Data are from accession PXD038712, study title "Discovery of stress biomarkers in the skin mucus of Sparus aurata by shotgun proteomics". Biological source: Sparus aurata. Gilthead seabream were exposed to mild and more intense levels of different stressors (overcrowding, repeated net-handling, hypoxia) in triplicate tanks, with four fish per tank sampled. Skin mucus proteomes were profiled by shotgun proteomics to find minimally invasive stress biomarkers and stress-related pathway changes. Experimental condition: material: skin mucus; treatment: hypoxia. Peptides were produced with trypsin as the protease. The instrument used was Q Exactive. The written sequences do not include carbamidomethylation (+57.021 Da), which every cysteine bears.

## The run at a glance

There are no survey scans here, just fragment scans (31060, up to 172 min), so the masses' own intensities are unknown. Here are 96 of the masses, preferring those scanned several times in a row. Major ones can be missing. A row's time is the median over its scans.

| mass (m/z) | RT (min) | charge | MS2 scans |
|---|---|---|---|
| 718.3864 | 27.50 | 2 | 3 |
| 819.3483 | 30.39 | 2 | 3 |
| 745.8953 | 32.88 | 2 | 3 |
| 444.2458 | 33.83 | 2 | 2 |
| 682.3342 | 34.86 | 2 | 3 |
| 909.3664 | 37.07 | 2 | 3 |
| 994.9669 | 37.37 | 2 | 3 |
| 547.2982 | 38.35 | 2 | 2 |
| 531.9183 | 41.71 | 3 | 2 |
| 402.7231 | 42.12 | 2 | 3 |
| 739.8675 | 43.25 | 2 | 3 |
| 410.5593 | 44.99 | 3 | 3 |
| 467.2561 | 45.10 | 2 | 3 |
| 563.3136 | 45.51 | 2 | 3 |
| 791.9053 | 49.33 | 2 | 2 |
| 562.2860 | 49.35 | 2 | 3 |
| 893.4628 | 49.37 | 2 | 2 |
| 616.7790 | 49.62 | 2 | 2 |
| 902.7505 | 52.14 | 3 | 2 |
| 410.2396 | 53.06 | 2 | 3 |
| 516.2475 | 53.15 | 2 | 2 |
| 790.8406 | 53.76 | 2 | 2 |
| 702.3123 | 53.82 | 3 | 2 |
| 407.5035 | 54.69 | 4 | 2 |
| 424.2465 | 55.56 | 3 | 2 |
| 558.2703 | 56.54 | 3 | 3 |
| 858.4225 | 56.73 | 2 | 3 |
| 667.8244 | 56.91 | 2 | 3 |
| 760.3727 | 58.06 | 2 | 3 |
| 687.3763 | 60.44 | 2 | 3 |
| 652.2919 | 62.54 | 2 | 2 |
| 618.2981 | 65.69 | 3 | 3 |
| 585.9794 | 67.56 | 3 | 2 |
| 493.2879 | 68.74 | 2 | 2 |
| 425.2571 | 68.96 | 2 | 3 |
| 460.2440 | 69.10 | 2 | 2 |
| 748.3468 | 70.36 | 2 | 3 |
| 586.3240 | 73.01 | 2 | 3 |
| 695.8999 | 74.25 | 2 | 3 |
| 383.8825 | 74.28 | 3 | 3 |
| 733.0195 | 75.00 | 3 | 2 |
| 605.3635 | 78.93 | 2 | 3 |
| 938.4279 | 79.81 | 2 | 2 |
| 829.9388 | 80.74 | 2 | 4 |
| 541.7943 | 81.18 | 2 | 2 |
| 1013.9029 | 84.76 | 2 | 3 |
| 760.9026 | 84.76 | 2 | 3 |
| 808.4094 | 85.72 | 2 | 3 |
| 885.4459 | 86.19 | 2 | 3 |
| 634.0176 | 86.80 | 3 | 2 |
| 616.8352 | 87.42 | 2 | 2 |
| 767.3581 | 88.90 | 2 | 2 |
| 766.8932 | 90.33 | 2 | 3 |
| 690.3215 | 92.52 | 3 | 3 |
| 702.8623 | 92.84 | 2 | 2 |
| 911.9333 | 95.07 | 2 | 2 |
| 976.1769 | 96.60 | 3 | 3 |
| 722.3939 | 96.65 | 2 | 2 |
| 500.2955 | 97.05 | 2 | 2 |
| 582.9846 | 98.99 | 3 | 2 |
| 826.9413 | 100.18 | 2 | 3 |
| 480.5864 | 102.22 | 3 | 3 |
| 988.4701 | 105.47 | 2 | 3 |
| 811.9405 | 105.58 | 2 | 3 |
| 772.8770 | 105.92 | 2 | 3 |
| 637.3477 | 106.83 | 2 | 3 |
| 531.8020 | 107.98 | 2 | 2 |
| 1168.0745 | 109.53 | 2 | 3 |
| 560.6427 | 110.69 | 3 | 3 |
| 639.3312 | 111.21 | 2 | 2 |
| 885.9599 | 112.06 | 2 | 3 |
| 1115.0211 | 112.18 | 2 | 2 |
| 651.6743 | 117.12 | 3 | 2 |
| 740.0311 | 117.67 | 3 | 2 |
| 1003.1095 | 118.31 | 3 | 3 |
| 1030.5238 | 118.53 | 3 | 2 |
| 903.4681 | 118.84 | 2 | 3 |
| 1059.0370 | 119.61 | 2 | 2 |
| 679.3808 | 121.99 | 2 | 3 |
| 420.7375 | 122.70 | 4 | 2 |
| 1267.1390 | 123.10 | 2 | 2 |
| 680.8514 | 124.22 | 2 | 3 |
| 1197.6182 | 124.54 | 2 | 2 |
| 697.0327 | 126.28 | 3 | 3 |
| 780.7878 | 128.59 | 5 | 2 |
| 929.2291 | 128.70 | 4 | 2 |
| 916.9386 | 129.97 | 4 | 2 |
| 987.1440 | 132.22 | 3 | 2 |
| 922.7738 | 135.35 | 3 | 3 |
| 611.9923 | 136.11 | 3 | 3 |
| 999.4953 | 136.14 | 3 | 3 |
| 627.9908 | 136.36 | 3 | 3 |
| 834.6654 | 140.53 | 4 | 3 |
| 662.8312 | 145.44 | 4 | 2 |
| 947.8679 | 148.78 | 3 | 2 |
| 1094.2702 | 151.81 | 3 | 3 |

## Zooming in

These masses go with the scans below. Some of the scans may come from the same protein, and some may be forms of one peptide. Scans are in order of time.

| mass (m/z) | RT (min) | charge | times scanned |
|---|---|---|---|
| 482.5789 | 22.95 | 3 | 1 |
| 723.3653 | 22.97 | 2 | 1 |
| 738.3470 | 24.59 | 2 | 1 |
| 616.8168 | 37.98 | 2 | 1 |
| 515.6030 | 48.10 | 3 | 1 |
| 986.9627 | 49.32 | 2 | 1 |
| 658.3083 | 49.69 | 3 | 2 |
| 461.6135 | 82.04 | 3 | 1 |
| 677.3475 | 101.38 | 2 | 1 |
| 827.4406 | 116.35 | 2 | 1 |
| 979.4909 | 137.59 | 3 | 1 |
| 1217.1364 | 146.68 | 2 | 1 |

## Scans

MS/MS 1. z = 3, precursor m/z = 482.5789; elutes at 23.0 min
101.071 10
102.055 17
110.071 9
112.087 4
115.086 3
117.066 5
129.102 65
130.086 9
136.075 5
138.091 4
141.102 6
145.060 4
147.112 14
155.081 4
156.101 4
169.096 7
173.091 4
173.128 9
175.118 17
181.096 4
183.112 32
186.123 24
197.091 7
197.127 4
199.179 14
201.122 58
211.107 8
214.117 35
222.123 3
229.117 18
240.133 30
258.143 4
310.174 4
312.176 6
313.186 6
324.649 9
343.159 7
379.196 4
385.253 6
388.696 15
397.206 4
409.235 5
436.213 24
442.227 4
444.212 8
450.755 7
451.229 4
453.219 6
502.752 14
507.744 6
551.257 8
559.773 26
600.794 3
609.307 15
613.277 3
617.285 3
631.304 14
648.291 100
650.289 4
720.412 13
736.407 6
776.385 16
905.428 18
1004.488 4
Fragment assignments: 175.118 -> y1; 436.213 -> y4; 648.291 -> y6; 324.649 -> y6(2+); 776.385 -> y7; 388.696 -> y7(2+); 905.428 -> y8; 453.219 -> y8(2+); 1004.488 -> y9; 502.752 -> y9(2+); 559.773 -> y10(2+); 609.307 -> y11(2+); 229.117 -> b2; 442.227 -> b4; 444.212 -> y8-H2O(2+); 551.257 -> y10-NH3(2+); 600.794 -> y11-NH3(2+); 211.107 -> b2-H2O; 310.174 -> b3-H2O; 102.055 -> a1; 201.122 -> a2; 186.123 -> internal VN-CO; 214.117 -> internal VN; 240.133 -> internal EK-H2O; 258.143 -> internal EK; 313.186 -> internal VVN; 343.159 -> internal NVE; 112.087 -> immonium R-NH3
Possible sequences:
1. EVVNVEKPDSSSR, probability 99%
Source protein: TBC1 domain family member 8B (TBC1D8B, A0A671WVB4)

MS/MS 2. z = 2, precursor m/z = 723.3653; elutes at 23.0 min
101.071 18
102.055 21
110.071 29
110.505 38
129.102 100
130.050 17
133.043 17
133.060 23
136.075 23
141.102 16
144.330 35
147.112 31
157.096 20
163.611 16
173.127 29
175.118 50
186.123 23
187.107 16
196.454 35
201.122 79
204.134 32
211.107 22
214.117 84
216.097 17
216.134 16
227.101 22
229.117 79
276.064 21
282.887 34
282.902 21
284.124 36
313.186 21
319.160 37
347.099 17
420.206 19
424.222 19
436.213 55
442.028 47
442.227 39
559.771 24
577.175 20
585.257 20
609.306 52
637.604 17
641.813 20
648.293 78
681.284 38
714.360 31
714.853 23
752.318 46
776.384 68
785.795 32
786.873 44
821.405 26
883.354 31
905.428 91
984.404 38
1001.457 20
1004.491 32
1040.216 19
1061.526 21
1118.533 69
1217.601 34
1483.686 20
The same neutral mass as scan 1, at another charge and at about the same time. Shared peaks include that scan's y1, y4, y6, y7, y8, y9, y10(2+) and y11(2+).
Fragment assignments: 175.118 -> y1; 436.213 -> y4; 648.293 -> y6; 776.384 -> y7; 905.428 -> y8; 1004.491 -> y9; 1118.533 -> y10; 559.771 -> y10(2+); 1217.601 -> y11; 609.306 -> y11(2+); 229.117 -> b2; 442.227 -> b4; 211.107 -> b2-H2O; 424.222 -> b4-H2O; 102.055 -> a1; 201.122 -> a2; 714.360 -> p-H2O(2+); 714.853 -> p-NH3(2+); 313.186 -> internal VVN
Possible sequences:
1. EVVNVEKPDSSSR, probability 99%
Source protein: TBC1 domain family member 8B (TBC1D8B, A0A671WVB4)

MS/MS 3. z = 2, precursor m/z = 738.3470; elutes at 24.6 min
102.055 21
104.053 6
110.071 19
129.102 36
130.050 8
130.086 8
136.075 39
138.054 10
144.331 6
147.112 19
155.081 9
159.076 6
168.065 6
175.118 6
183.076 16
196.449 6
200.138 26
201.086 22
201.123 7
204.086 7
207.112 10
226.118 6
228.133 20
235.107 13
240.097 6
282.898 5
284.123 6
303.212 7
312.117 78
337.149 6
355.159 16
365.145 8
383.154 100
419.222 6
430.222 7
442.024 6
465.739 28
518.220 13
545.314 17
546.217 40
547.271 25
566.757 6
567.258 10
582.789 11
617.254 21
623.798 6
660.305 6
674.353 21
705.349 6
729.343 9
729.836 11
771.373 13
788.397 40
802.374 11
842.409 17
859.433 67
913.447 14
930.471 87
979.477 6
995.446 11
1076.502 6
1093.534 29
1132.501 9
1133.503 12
Fragment assignments: 147.112 -> y1; 303.212 -> y2; 545.314 -> y4; 674.353 -> y5; 788.397 -> y6; 859.433 -> y7; 430.222 -> y7(2+); 930.471 -> y8; 465.739 -> y8(2+); 1093.534 -> y9; 547.271 -> y9(2+); 582.789 -> y10(2+); 183.076 -> b2; 312.117 -> b3; 383.154 -> b4; 546.217 -> b5; 617.254 -> b6; 129.102 -> y1-H2O; 130.086 -> y1-NH3; 771.373 -> y6-NH3; 842.409 -> y7-NH3; 913.447 -> y8-NH3; 1076.502 -> y9-NH3; 365.145 -> b4-H2O; 155.081 -> a2; 284.123 -> a3; 355.159 -> a4; 518.220 -> a5; 729.343 -> p-H2O(2+); 729.836 -> p-NH3(2+); 201.086 -> internal AE; 207.112 -> internal AY-CO; 235.107 -> internal AY; 102.055 -> immonium E; 136.075 -> immonium Y
Possible sequences:
1. [Gln->pyro-Glu]-QAEAYAANENQRK, probability 99%
Source protein: Dipeptidyl peptidase 3 (DPP3, A0A671VN76)

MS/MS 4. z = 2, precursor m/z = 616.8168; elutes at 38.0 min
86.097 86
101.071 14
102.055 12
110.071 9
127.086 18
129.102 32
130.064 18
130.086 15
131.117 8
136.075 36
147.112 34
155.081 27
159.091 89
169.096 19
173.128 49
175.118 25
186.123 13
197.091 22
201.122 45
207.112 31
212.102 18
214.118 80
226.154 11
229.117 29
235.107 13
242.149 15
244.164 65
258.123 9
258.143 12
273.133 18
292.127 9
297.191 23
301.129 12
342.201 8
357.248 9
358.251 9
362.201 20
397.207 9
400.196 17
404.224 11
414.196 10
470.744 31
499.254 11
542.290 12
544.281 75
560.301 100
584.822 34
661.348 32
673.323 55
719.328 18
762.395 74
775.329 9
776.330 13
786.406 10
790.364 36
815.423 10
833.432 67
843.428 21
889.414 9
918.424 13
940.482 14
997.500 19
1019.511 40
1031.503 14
Fragment assignments: 147.112 -> y1; 362.201 -> y3; 560.301 -> y5; 661.348 -> y6; 762.395 -> y7; 833.432 -> y8; 1019.511 -> y9; 214.118 -> b2; 400.196 -> b3; 673.323 -> b6; 129.102 -> y1-H2O; 130.086 -> y1-NH3; 258.143 -> y2-NH3; 542.290 -> y5-H2O; 815.423 -> y8-H2O; 197.091 -> b2-NH3; 186.123 -> a2; 258.123 -> internal WA; 273.133 -> internal NW-CO; 301.129 -> internal NW; 414.196 -> internal PTSQ; 101.071 -> immonium Q; 159.091 -> immonium W
Possible sequences:
1. VNWATTPTSQK, probability 99%
Source protein: Cytotoxic granule associated RNA binding protein TIA1 (tia1, A0A671XQA6)

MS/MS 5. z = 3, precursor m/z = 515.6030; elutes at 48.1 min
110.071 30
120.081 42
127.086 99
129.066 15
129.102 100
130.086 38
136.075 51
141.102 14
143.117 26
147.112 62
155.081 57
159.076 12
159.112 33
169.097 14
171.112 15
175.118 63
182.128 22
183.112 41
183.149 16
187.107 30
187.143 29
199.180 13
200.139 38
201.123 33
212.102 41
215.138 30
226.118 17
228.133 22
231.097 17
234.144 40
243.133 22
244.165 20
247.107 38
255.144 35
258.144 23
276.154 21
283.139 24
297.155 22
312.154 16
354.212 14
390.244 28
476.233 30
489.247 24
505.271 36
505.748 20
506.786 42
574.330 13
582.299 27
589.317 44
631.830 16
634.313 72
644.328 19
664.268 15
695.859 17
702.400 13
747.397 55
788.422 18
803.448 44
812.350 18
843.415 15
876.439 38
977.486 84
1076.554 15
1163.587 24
Fragment assignments: 175.118 -> y1; 390.244 -> y3; 505.271 -> y4; 634.313 -> y5; 747.397 -> y6; 876.439 -> y7; 977.486 -> y8; 489.247 -> y8(2+); 1076.554 -> y9; 1163.587 -> y10; 582.299 -> y10(2+); 631.830 -> y11(2+); 695.859 -> y13(2+); 155.081 -> b2; 212.102 -> b3; 283.139 -> b4; 127.086 -> a2; 255.144 -> a4; 226.118 -> internal PGA; 228.133 -> internal GAV; 258.144 -> internal AVS
Possible sequences:
1. GPGAVSVTELEDSKR, probability 99%
Source protein: AP-2 complex subunit alpha (AP2A1, A0A671YC99)

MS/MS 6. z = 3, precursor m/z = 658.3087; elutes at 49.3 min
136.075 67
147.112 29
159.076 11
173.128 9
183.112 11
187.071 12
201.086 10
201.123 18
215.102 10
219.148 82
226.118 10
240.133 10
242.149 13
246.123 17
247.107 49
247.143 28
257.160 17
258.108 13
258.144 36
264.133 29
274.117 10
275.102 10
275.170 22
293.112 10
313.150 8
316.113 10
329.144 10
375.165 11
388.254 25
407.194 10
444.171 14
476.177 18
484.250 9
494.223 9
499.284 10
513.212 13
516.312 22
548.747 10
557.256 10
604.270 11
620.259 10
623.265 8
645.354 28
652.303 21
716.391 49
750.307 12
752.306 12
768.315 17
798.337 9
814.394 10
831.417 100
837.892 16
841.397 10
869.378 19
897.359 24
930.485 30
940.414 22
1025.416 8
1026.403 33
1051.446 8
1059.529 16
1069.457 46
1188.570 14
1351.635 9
Fragment assignments: 147.112 -> y1; 275.170 -> y2; 388.254 -> y3; 516.312 -> y4; 645.354 -> y5; 716.391 -> y6; 831.417 -> y7; 930.485 -> y8; 1059.529 -> y9; 1188.570 -> y10; 1351.635 -> y11; 841.397 -> y14(2+); 257.160 -> y2-H2O; 258.144 -> y2-NH3; 499.284 -> y4-NH3; 814.394 -> y7-NH3; 274.117 -> b2-H2O; 275.102 -> b2-NH3; 476.177 -> b4-H2O; 604.270 -> b5-H2O; 768.315 -> b6-NH3; 897.359 -> b7-NH3; 1025.416 -> b8-H2O; 1026.403 -> b8-NH3; 513.212 -> b8-H2O(2+); 620.259 -> b10-H2O(2+); 264.133 -> a2; 652.303 -> p-H2O(3+); 159.076 -> internal DA-CO; 187.071 -> internal DA; 201.086 -> internal AE; 215.102 -> internal VD; 242.149 -> internal QL; 258.108 -> internal EQ; 293.112 -> internal YE; 316.113 -> internal DAE; 329.144 -> internal AEQ; 407.194 -> internal DKY; 444.171 -> internal DAEQ; 494.223 -> internal YSDK; 136.075 -> immonium Y
Possible sequences:
1. QYSDKYEEVDAEQLQK, probability 99%
Source protein: Zgc:136872 (LOC115565930, A0A671WMB8)

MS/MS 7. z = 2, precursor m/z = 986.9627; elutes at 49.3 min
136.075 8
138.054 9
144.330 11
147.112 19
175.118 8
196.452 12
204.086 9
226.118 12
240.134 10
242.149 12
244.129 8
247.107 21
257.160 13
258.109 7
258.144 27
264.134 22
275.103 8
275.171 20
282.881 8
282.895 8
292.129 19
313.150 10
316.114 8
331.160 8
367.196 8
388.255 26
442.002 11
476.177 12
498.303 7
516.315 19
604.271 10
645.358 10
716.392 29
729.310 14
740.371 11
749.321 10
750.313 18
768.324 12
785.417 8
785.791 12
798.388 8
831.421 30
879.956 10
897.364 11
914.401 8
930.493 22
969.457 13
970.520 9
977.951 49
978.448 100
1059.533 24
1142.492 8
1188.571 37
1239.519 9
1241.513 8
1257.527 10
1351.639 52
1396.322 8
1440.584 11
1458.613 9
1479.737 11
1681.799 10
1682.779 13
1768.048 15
The same neutral mass as scan 6, at another charge and at about the same time. The peaks in common include that scan's y4, y5, y6, y7, y8, y9, y10 and y11.
Fragment assignments: 147.112 -> y1; 275.171 -> y2; 388.255 -> y3; 516.315 -> y4; 645.358 -> y5; 716.392 -> y6; 831.421 -> y7; 930.493 -> y8; 1059.533 -> y9; 1188.571 -> y10; 1351.639 -> y11; 1479.737 -> y12; 740.371 -> y12(2+); 1681.799 -> y14; 292.129 -> b2; 914.401 -> b7; 1142.492 -> b9; 1257.527 -> b10; 729.310 -> b12(2+); 257.160 -> y2-H2O; 258.144 -> y2-NH3; 498.303 -> y4-H2O; 275.103 -> b2-NH3; 476.177 -> b4-H2O; 604.271 -> b5-H2O; 768.324 -> b6-NH3; 897.364 -> b7-NH3; 1239.519 -> b10-H2O; 1440.584 -> b12-NH3; 264.134 -> a2; 977.951 -> p-H2O(2+); 978.448 -> p-NH3(2+); 242.149 -> internal QL; 244.129 -> internal DK; 258.109 -> internal EQ; 313.150 -> internal SDK-H2O; 316.114 -> internal DAE; 331.160 -> internal SDK; 136.075 -> immonium Y
Possible sequences:
1. QYSDKYEEVDAEQLQK, probability 99%
Source protein: Zgc:136872 (LOC115565930, A0A671WMB8)

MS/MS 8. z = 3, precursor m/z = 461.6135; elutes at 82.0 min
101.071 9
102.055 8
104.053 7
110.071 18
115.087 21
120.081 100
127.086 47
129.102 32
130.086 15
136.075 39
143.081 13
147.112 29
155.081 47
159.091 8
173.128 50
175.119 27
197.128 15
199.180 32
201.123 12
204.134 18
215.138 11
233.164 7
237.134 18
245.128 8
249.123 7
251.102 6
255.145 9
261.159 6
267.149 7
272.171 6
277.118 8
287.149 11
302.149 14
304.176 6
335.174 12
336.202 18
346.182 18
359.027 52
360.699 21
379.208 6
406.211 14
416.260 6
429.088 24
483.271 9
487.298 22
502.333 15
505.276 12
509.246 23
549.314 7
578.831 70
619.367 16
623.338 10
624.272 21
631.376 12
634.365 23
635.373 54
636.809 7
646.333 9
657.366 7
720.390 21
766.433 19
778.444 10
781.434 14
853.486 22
Fragment assignments: 175.119 -> y1; 272.171 -> y2; 657.366 -> y6; 853.486 -> y8; 578.831 -> y10(2+); 635.373 -> y11(2+); 255.145 -> y2-NH3; 199.180 -> a2; 101.071 -> immonium Q; 120.081 -> immonium F
Possible sequences:
1. ILFRPVSGQLPR, probability 99%
Source protein: Prohibitin (PHB1, A0A671W5R5)
Likely also present: GPFLVAMGK [z=2] - 147.112 -> y1; 155.081 -> b2; 204.134 -> y2; 302.149 -> b3; 335.174 -> y3; 406.211 -> y4; 505.276 -> y5

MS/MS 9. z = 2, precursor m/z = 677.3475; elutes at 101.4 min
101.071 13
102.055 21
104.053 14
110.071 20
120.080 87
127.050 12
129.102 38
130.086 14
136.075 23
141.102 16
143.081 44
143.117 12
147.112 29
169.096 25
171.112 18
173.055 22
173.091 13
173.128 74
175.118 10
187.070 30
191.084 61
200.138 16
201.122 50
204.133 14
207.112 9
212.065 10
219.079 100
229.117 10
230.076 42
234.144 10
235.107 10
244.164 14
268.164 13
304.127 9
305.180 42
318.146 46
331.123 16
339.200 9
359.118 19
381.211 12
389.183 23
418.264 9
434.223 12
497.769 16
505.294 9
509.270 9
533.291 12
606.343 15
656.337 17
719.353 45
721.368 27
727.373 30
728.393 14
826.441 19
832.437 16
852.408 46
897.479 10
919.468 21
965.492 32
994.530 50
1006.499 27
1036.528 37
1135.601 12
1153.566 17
Fragment assignments: 147.112 -> y1; 204.133 -> y2; 305.180 -> y3; 418.264 -> y4; 505.294 -> y5; 606.343 -> y6; 721.368 -> y7; 852.408 -> y8; 965.492 -> y9; 1036.528 -> y10; 1135.601 -> y11; 219.079 -> b2; 318.146 -> b3; 389.183 -> b4; 129.102 -> y1-H2O; 130.086 -> y1-NH3; 191.084 -> a2; 104.053 -> immonium M
Possible sequences:
1. SMVALMDTSITGK, probability 90%
Source protein: Zgc:136872 (LOC115565930, A0A671WMB8)

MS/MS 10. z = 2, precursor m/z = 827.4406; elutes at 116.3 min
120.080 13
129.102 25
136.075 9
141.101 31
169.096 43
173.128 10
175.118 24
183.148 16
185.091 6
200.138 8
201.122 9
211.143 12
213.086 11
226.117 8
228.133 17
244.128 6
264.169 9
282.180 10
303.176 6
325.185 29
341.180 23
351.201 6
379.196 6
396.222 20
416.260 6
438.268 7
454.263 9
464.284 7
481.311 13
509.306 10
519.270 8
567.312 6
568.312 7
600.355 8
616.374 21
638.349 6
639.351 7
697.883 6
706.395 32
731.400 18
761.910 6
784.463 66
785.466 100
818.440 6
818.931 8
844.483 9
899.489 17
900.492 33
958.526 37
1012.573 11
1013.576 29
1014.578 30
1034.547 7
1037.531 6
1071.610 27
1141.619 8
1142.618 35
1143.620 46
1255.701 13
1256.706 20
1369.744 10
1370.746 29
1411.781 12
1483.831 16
Fragment assignments: 175.118 -> y1; 303.176 -> y2; 416.260 -> y3; 616.374 -> y5; 731.400 -> y6; 844.483 -> y7; 958.526 -> y8; 1071.610 -> y9; 600.355 -> y10(2+); 1411.781 -> y12; 706.395 -> y12(2+); 697.883 -> y12-NH3(2+); 761.910 -> y13-H2O(2+); 818.440 -> p-H2O(2+); 818.931 -> p-NH3(2+); 341.180 -> internal PDK; 454.263 -> internal PDKL
Possible sequences:
1. [Acetyl]-AEPDKLNIDSIIQR, probability 99%
Source protein: Serine/threonine-protein phosphatase (ppp1caa, A0A671Y8N4)

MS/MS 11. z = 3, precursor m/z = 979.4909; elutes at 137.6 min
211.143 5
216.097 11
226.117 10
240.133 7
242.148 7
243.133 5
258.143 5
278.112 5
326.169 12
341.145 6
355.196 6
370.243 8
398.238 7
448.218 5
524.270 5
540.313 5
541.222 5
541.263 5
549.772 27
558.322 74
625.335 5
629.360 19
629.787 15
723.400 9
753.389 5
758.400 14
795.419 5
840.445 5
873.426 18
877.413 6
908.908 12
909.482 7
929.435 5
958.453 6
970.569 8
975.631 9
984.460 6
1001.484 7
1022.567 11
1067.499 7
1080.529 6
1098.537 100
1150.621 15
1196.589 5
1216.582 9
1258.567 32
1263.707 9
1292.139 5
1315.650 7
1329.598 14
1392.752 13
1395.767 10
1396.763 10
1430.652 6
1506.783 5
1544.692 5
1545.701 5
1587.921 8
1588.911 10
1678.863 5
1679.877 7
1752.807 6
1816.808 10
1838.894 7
Fragment assignments: 558.322 -> y6; 629.360 -> y7; 758.400 -> y8; 873.426 -> y9; 1001.484 -> y10; 1098.537 -> y11; 549.772 -> y11(2+); 1258.567 -> y12; 629.787 -> y12(2+); 1329.598 -> y13; 1430.652 -> y14; 1544.692 -> y15; 398.238 -> b4; 723.400 -> b7; 909.482 -> b8; 1022.567 -> b9; 1150.621 -> b10; 1263.707 -> b11; 1392.752 -> b12; 1506.783 -> b13; 1678.863 -> b15; 1838.894 -> b16; 540.313 -> y6-H2O; 984.460 -> y10-NH3; 1080.529 -> y11-H2O; 541.263 -> y11-NH3(2+); 795.419 -> b14-H2O(2+); 370.243 -> a4; 211.143 -> internal PL; 216.097 -> internal NT; 226.117 -> internal PQ; 240.133 -> internal SGL-H2O; 242.148 -> internal LQ; 243.133 -> internal LE; 258.143 -> internal SGL; 326.169 -> internal PLD; 341.145 -> internal PQD; 524.270 -> internal PTPLD; 541.222 -> internal PQDEA; 625.335 -> internal PLDWL; 753.389 -> internal PLDWLQ; 1545.701 -> y15 13C; 1679.877 -> b15 13C
Possible sequences:
1. KAPTPLDWLQLENTACPQDEAPGSGLK, probability 99%
Source protein: SUMO-activating enzyme subunit 2 (UBA2, A0A671UV35)

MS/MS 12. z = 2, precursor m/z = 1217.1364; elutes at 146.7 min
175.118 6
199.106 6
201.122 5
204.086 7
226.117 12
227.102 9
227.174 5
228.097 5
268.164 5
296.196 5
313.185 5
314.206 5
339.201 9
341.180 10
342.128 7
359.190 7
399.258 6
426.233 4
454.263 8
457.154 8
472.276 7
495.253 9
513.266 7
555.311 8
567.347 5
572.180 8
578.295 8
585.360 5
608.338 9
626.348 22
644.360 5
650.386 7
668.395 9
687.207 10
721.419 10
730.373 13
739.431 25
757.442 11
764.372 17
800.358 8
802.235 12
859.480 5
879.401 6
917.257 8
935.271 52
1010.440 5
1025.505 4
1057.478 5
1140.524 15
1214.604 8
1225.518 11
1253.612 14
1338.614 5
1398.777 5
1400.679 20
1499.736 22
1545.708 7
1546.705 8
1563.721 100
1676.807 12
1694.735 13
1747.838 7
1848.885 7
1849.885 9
Fragment assignments: 578.295 -> y5; 764.372 -> y6; 879.401 -> y7; 1010.440 -> y8; 1225.518 -> y10; 1338.614 -> y11; 1563.721 -> y13; 1676.807 -> y14; 1747.838 -> y15; 1848.885 -> y16; 359.190 -> b4; 472.276 -> b5; 585.360 -> b6; 757.442 -> b8; 1545.708 -> y13-H2O; 1546.705 -> y13-NH3; 228.097 -> b3-H2O; 341.180 -> b4-H2O; 454.263 -> b5-H2O; 567.347 -> b6-H2O; 668.395 -> b7-H2O; 739.431 -> b8-H2O; 201.122 -> internal SI; 226.117 -> internal PQ; 227.174 -> internal IL; 296.196 -> internal SIL-H2O; 314.206 -> internal SIL; 339.201 -> internal IPQ; 399.258 -> internal LLTA; 426.233 -> internal PQIS; 1849.885 -> y16 13C
Possible sequences:
1. ASSILLTAIPQISQMDWAQTMK, probability 90%
Source protein: S-methyl-5'-thioadenosine phosphorylase (MTAP, A0A671X393)

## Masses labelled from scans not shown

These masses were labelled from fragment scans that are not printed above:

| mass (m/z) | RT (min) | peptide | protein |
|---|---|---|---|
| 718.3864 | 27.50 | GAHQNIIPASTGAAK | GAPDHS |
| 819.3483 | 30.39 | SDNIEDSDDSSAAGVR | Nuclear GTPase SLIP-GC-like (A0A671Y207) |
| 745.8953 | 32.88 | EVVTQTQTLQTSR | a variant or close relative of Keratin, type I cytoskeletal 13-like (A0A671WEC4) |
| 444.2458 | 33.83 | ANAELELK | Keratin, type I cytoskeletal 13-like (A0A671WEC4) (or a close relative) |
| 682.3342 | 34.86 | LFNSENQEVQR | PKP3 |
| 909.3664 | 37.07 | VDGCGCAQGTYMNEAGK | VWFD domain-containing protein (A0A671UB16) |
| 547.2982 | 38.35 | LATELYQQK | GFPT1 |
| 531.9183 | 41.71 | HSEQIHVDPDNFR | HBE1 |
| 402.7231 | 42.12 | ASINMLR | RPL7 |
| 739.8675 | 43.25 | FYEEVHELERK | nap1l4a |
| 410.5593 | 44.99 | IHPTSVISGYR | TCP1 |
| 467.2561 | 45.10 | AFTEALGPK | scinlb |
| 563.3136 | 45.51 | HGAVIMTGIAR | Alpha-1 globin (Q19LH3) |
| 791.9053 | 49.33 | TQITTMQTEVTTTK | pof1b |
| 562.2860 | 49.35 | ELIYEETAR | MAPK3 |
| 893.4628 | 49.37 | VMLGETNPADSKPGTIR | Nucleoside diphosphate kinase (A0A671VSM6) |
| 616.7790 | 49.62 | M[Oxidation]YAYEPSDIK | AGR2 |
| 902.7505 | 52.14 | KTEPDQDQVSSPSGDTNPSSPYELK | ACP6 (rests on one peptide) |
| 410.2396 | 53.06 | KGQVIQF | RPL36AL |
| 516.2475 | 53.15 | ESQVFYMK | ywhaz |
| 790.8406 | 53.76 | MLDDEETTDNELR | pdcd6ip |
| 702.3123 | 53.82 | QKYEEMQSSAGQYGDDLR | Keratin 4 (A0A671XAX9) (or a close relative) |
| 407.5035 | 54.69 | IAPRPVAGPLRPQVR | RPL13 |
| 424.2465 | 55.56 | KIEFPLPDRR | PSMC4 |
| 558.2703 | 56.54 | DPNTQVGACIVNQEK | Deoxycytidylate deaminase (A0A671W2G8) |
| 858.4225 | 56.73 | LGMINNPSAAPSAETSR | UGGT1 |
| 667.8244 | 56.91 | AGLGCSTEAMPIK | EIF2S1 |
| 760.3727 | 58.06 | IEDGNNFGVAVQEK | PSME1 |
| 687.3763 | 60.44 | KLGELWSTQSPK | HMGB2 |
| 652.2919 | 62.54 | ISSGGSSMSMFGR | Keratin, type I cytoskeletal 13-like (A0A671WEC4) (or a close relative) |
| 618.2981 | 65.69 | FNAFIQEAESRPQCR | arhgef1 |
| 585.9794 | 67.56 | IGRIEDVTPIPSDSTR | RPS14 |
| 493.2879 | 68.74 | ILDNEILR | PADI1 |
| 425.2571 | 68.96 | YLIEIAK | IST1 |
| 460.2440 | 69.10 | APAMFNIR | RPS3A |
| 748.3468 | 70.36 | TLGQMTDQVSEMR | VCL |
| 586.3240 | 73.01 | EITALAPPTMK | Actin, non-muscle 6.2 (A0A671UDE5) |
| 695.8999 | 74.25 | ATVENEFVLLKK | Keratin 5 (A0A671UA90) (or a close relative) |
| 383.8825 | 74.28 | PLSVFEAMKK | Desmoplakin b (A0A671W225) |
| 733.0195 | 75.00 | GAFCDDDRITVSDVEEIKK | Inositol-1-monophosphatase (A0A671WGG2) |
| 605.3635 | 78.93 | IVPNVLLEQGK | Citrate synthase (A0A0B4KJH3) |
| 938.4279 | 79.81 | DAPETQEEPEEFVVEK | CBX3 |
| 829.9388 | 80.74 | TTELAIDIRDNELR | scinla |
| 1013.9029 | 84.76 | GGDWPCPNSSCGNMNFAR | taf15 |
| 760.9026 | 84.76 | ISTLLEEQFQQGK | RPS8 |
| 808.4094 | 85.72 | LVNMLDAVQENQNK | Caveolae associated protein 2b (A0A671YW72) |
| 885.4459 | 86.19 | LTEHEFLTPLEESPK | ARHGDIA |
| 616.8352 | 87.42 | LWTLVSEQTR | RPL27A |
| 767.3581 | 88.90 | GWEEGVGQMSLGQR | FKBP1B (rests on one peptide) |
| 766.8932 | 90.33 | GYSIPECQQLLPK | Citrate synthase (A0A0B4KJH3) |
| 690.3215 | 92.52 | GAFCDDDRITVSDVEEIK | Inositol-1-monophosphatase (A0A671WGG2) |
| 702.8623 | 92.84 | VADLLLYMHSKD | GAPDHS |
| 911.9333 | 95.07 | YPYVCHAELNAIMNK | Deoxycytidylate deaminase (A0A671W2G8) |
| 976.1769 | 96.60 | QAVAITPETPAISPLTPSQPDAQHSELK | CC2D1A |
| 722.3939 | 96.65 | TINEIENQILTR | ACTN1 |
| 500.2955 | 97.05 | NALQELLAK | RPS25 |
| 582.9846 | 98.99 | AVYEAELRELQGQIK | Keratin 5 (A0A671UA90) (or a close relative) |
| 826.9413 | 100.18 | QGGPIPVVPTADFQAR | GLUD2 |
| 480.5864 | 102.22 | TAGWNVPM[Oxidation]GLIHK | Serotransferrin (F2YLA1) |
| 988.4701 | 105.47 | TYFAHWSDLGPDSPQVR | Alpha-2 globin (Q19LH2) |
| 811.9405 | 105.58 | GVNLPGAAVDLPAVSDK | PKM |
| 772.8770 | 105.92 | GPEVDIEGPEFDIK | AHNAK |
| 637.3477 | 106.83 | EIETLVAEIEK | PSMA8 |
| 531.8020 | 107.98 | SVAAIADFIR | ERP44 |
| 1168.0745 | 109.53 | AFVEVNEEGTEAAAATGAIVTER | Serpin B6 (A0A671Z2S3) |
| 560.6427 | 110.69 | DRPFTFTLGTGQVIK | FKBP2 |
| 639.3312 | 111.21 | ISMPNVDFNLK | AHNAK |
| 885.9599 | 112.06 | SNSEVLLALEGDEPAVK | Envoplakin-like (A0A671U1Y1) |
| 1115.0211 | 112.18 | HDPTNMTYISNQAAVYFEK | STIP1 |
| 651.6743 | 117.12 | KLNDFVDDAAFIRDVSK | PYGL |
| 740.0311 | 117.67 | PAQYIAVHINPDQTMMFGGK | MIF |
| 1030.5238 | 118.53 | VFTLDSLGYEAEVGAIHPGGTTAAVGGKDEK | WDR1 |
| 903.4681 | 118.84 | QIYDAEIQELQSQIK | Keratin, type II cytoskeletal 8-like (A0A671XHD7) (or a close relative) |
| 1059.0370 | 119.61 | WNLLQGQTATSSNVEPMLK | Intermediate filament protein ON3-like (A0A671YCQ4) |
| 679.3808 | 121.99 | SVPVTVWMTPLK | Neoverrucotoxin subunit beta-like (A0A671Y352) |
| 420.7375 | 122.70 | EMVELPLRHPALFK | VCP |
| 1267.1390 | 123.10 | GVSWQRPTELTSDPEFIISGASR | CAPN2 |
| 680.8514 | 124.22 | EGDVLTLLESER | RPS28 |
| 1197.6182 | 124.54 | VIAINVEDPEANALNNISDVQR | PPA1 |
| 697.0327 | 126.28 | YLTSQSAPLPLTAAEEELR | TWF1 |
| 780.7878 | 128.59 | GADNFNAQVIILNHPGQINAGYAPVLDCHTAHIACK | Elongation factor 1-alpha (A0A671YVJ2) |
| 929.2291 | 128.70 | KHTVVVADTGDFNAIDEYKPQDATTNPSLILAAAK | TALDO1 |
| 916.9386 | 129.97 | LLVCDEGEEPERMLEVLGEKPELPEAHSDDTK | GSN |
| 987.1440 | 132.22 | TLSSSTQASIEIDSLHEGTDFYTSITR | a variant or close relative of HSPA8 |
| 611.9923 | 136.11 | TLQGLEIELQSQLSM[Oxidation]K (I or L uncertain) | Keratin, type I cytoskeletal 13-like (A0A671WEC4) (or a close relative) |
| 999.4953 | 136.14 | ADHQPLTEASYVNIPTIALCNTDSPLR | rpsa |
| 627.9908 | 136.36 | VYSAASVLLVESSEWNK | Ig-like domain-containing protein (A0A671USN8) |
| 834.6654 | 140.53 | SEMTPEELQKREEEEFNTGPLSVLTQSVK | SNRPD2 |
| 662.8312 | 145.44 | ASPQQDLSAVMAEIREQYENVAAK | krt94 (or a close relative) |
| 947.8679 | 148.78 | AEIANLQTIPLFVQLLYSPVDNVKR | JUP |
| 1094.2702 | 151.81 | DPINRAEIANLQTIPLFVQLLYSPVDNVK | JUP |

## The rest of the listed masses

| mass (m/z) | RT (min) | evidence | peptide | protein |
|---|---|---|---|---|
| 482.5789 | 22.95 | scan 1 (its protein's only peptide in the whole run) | EVVNVEKPDSSSR | TBC1D8B (rests on one peptide) |
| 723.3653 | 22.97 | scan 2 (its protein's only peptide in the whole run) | EVVNVEKPDSSSR | TBC1D8B (rests on one peptide) |
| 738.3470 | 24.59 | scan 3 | [Gln->pyro-Glu]-QAEAYAANENQRK | DPP3 |
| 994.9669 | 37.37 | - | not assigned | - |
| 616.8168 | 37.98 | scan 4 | VNWATTPTSQK | tia1 |
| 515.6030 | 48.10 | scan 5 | GPGAVSVTELEDSKR | AP2A1 |
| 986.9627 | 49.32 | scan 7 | QYSDKYEEVDAEQLQK | Zgc:136872 (A0A671WMB8) |
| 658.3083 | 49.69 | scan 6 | QYSDKYEEVDAEQLQK | Zgc:136872 (A0A671WMB8) |
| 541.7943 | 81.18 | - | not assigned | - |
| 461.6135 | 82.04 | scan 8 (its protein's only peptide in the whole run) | ILFRPVSGQLPR | PHB1 (rests on one peptide) |
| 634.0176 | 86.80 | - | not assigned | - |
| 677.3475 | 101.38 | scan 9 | SMVALMDTSITGK | Zgc:136872 (A0A671WMB8) |
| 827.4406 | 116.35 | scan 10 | [Acetyl]-AEPDKLNIDSIIQR | ppp1caa |
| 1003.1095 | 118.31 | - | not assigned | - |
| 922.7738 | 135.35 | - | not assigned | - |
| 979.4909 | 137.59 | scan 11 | KAPTPLDWLQLENTACPQDEAPGSGLK | UBA2 |
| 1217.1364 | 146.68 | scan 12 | ASSILLTAIPQISQMDWAQTMK | MTAP |

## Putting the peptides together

- Scans 6, 7 and 9: 2 peptides of Zgc:136872 (LOC115565930, A0A671WMB8). These scans cover residues 578-593 and 616-628 of its 736 residues.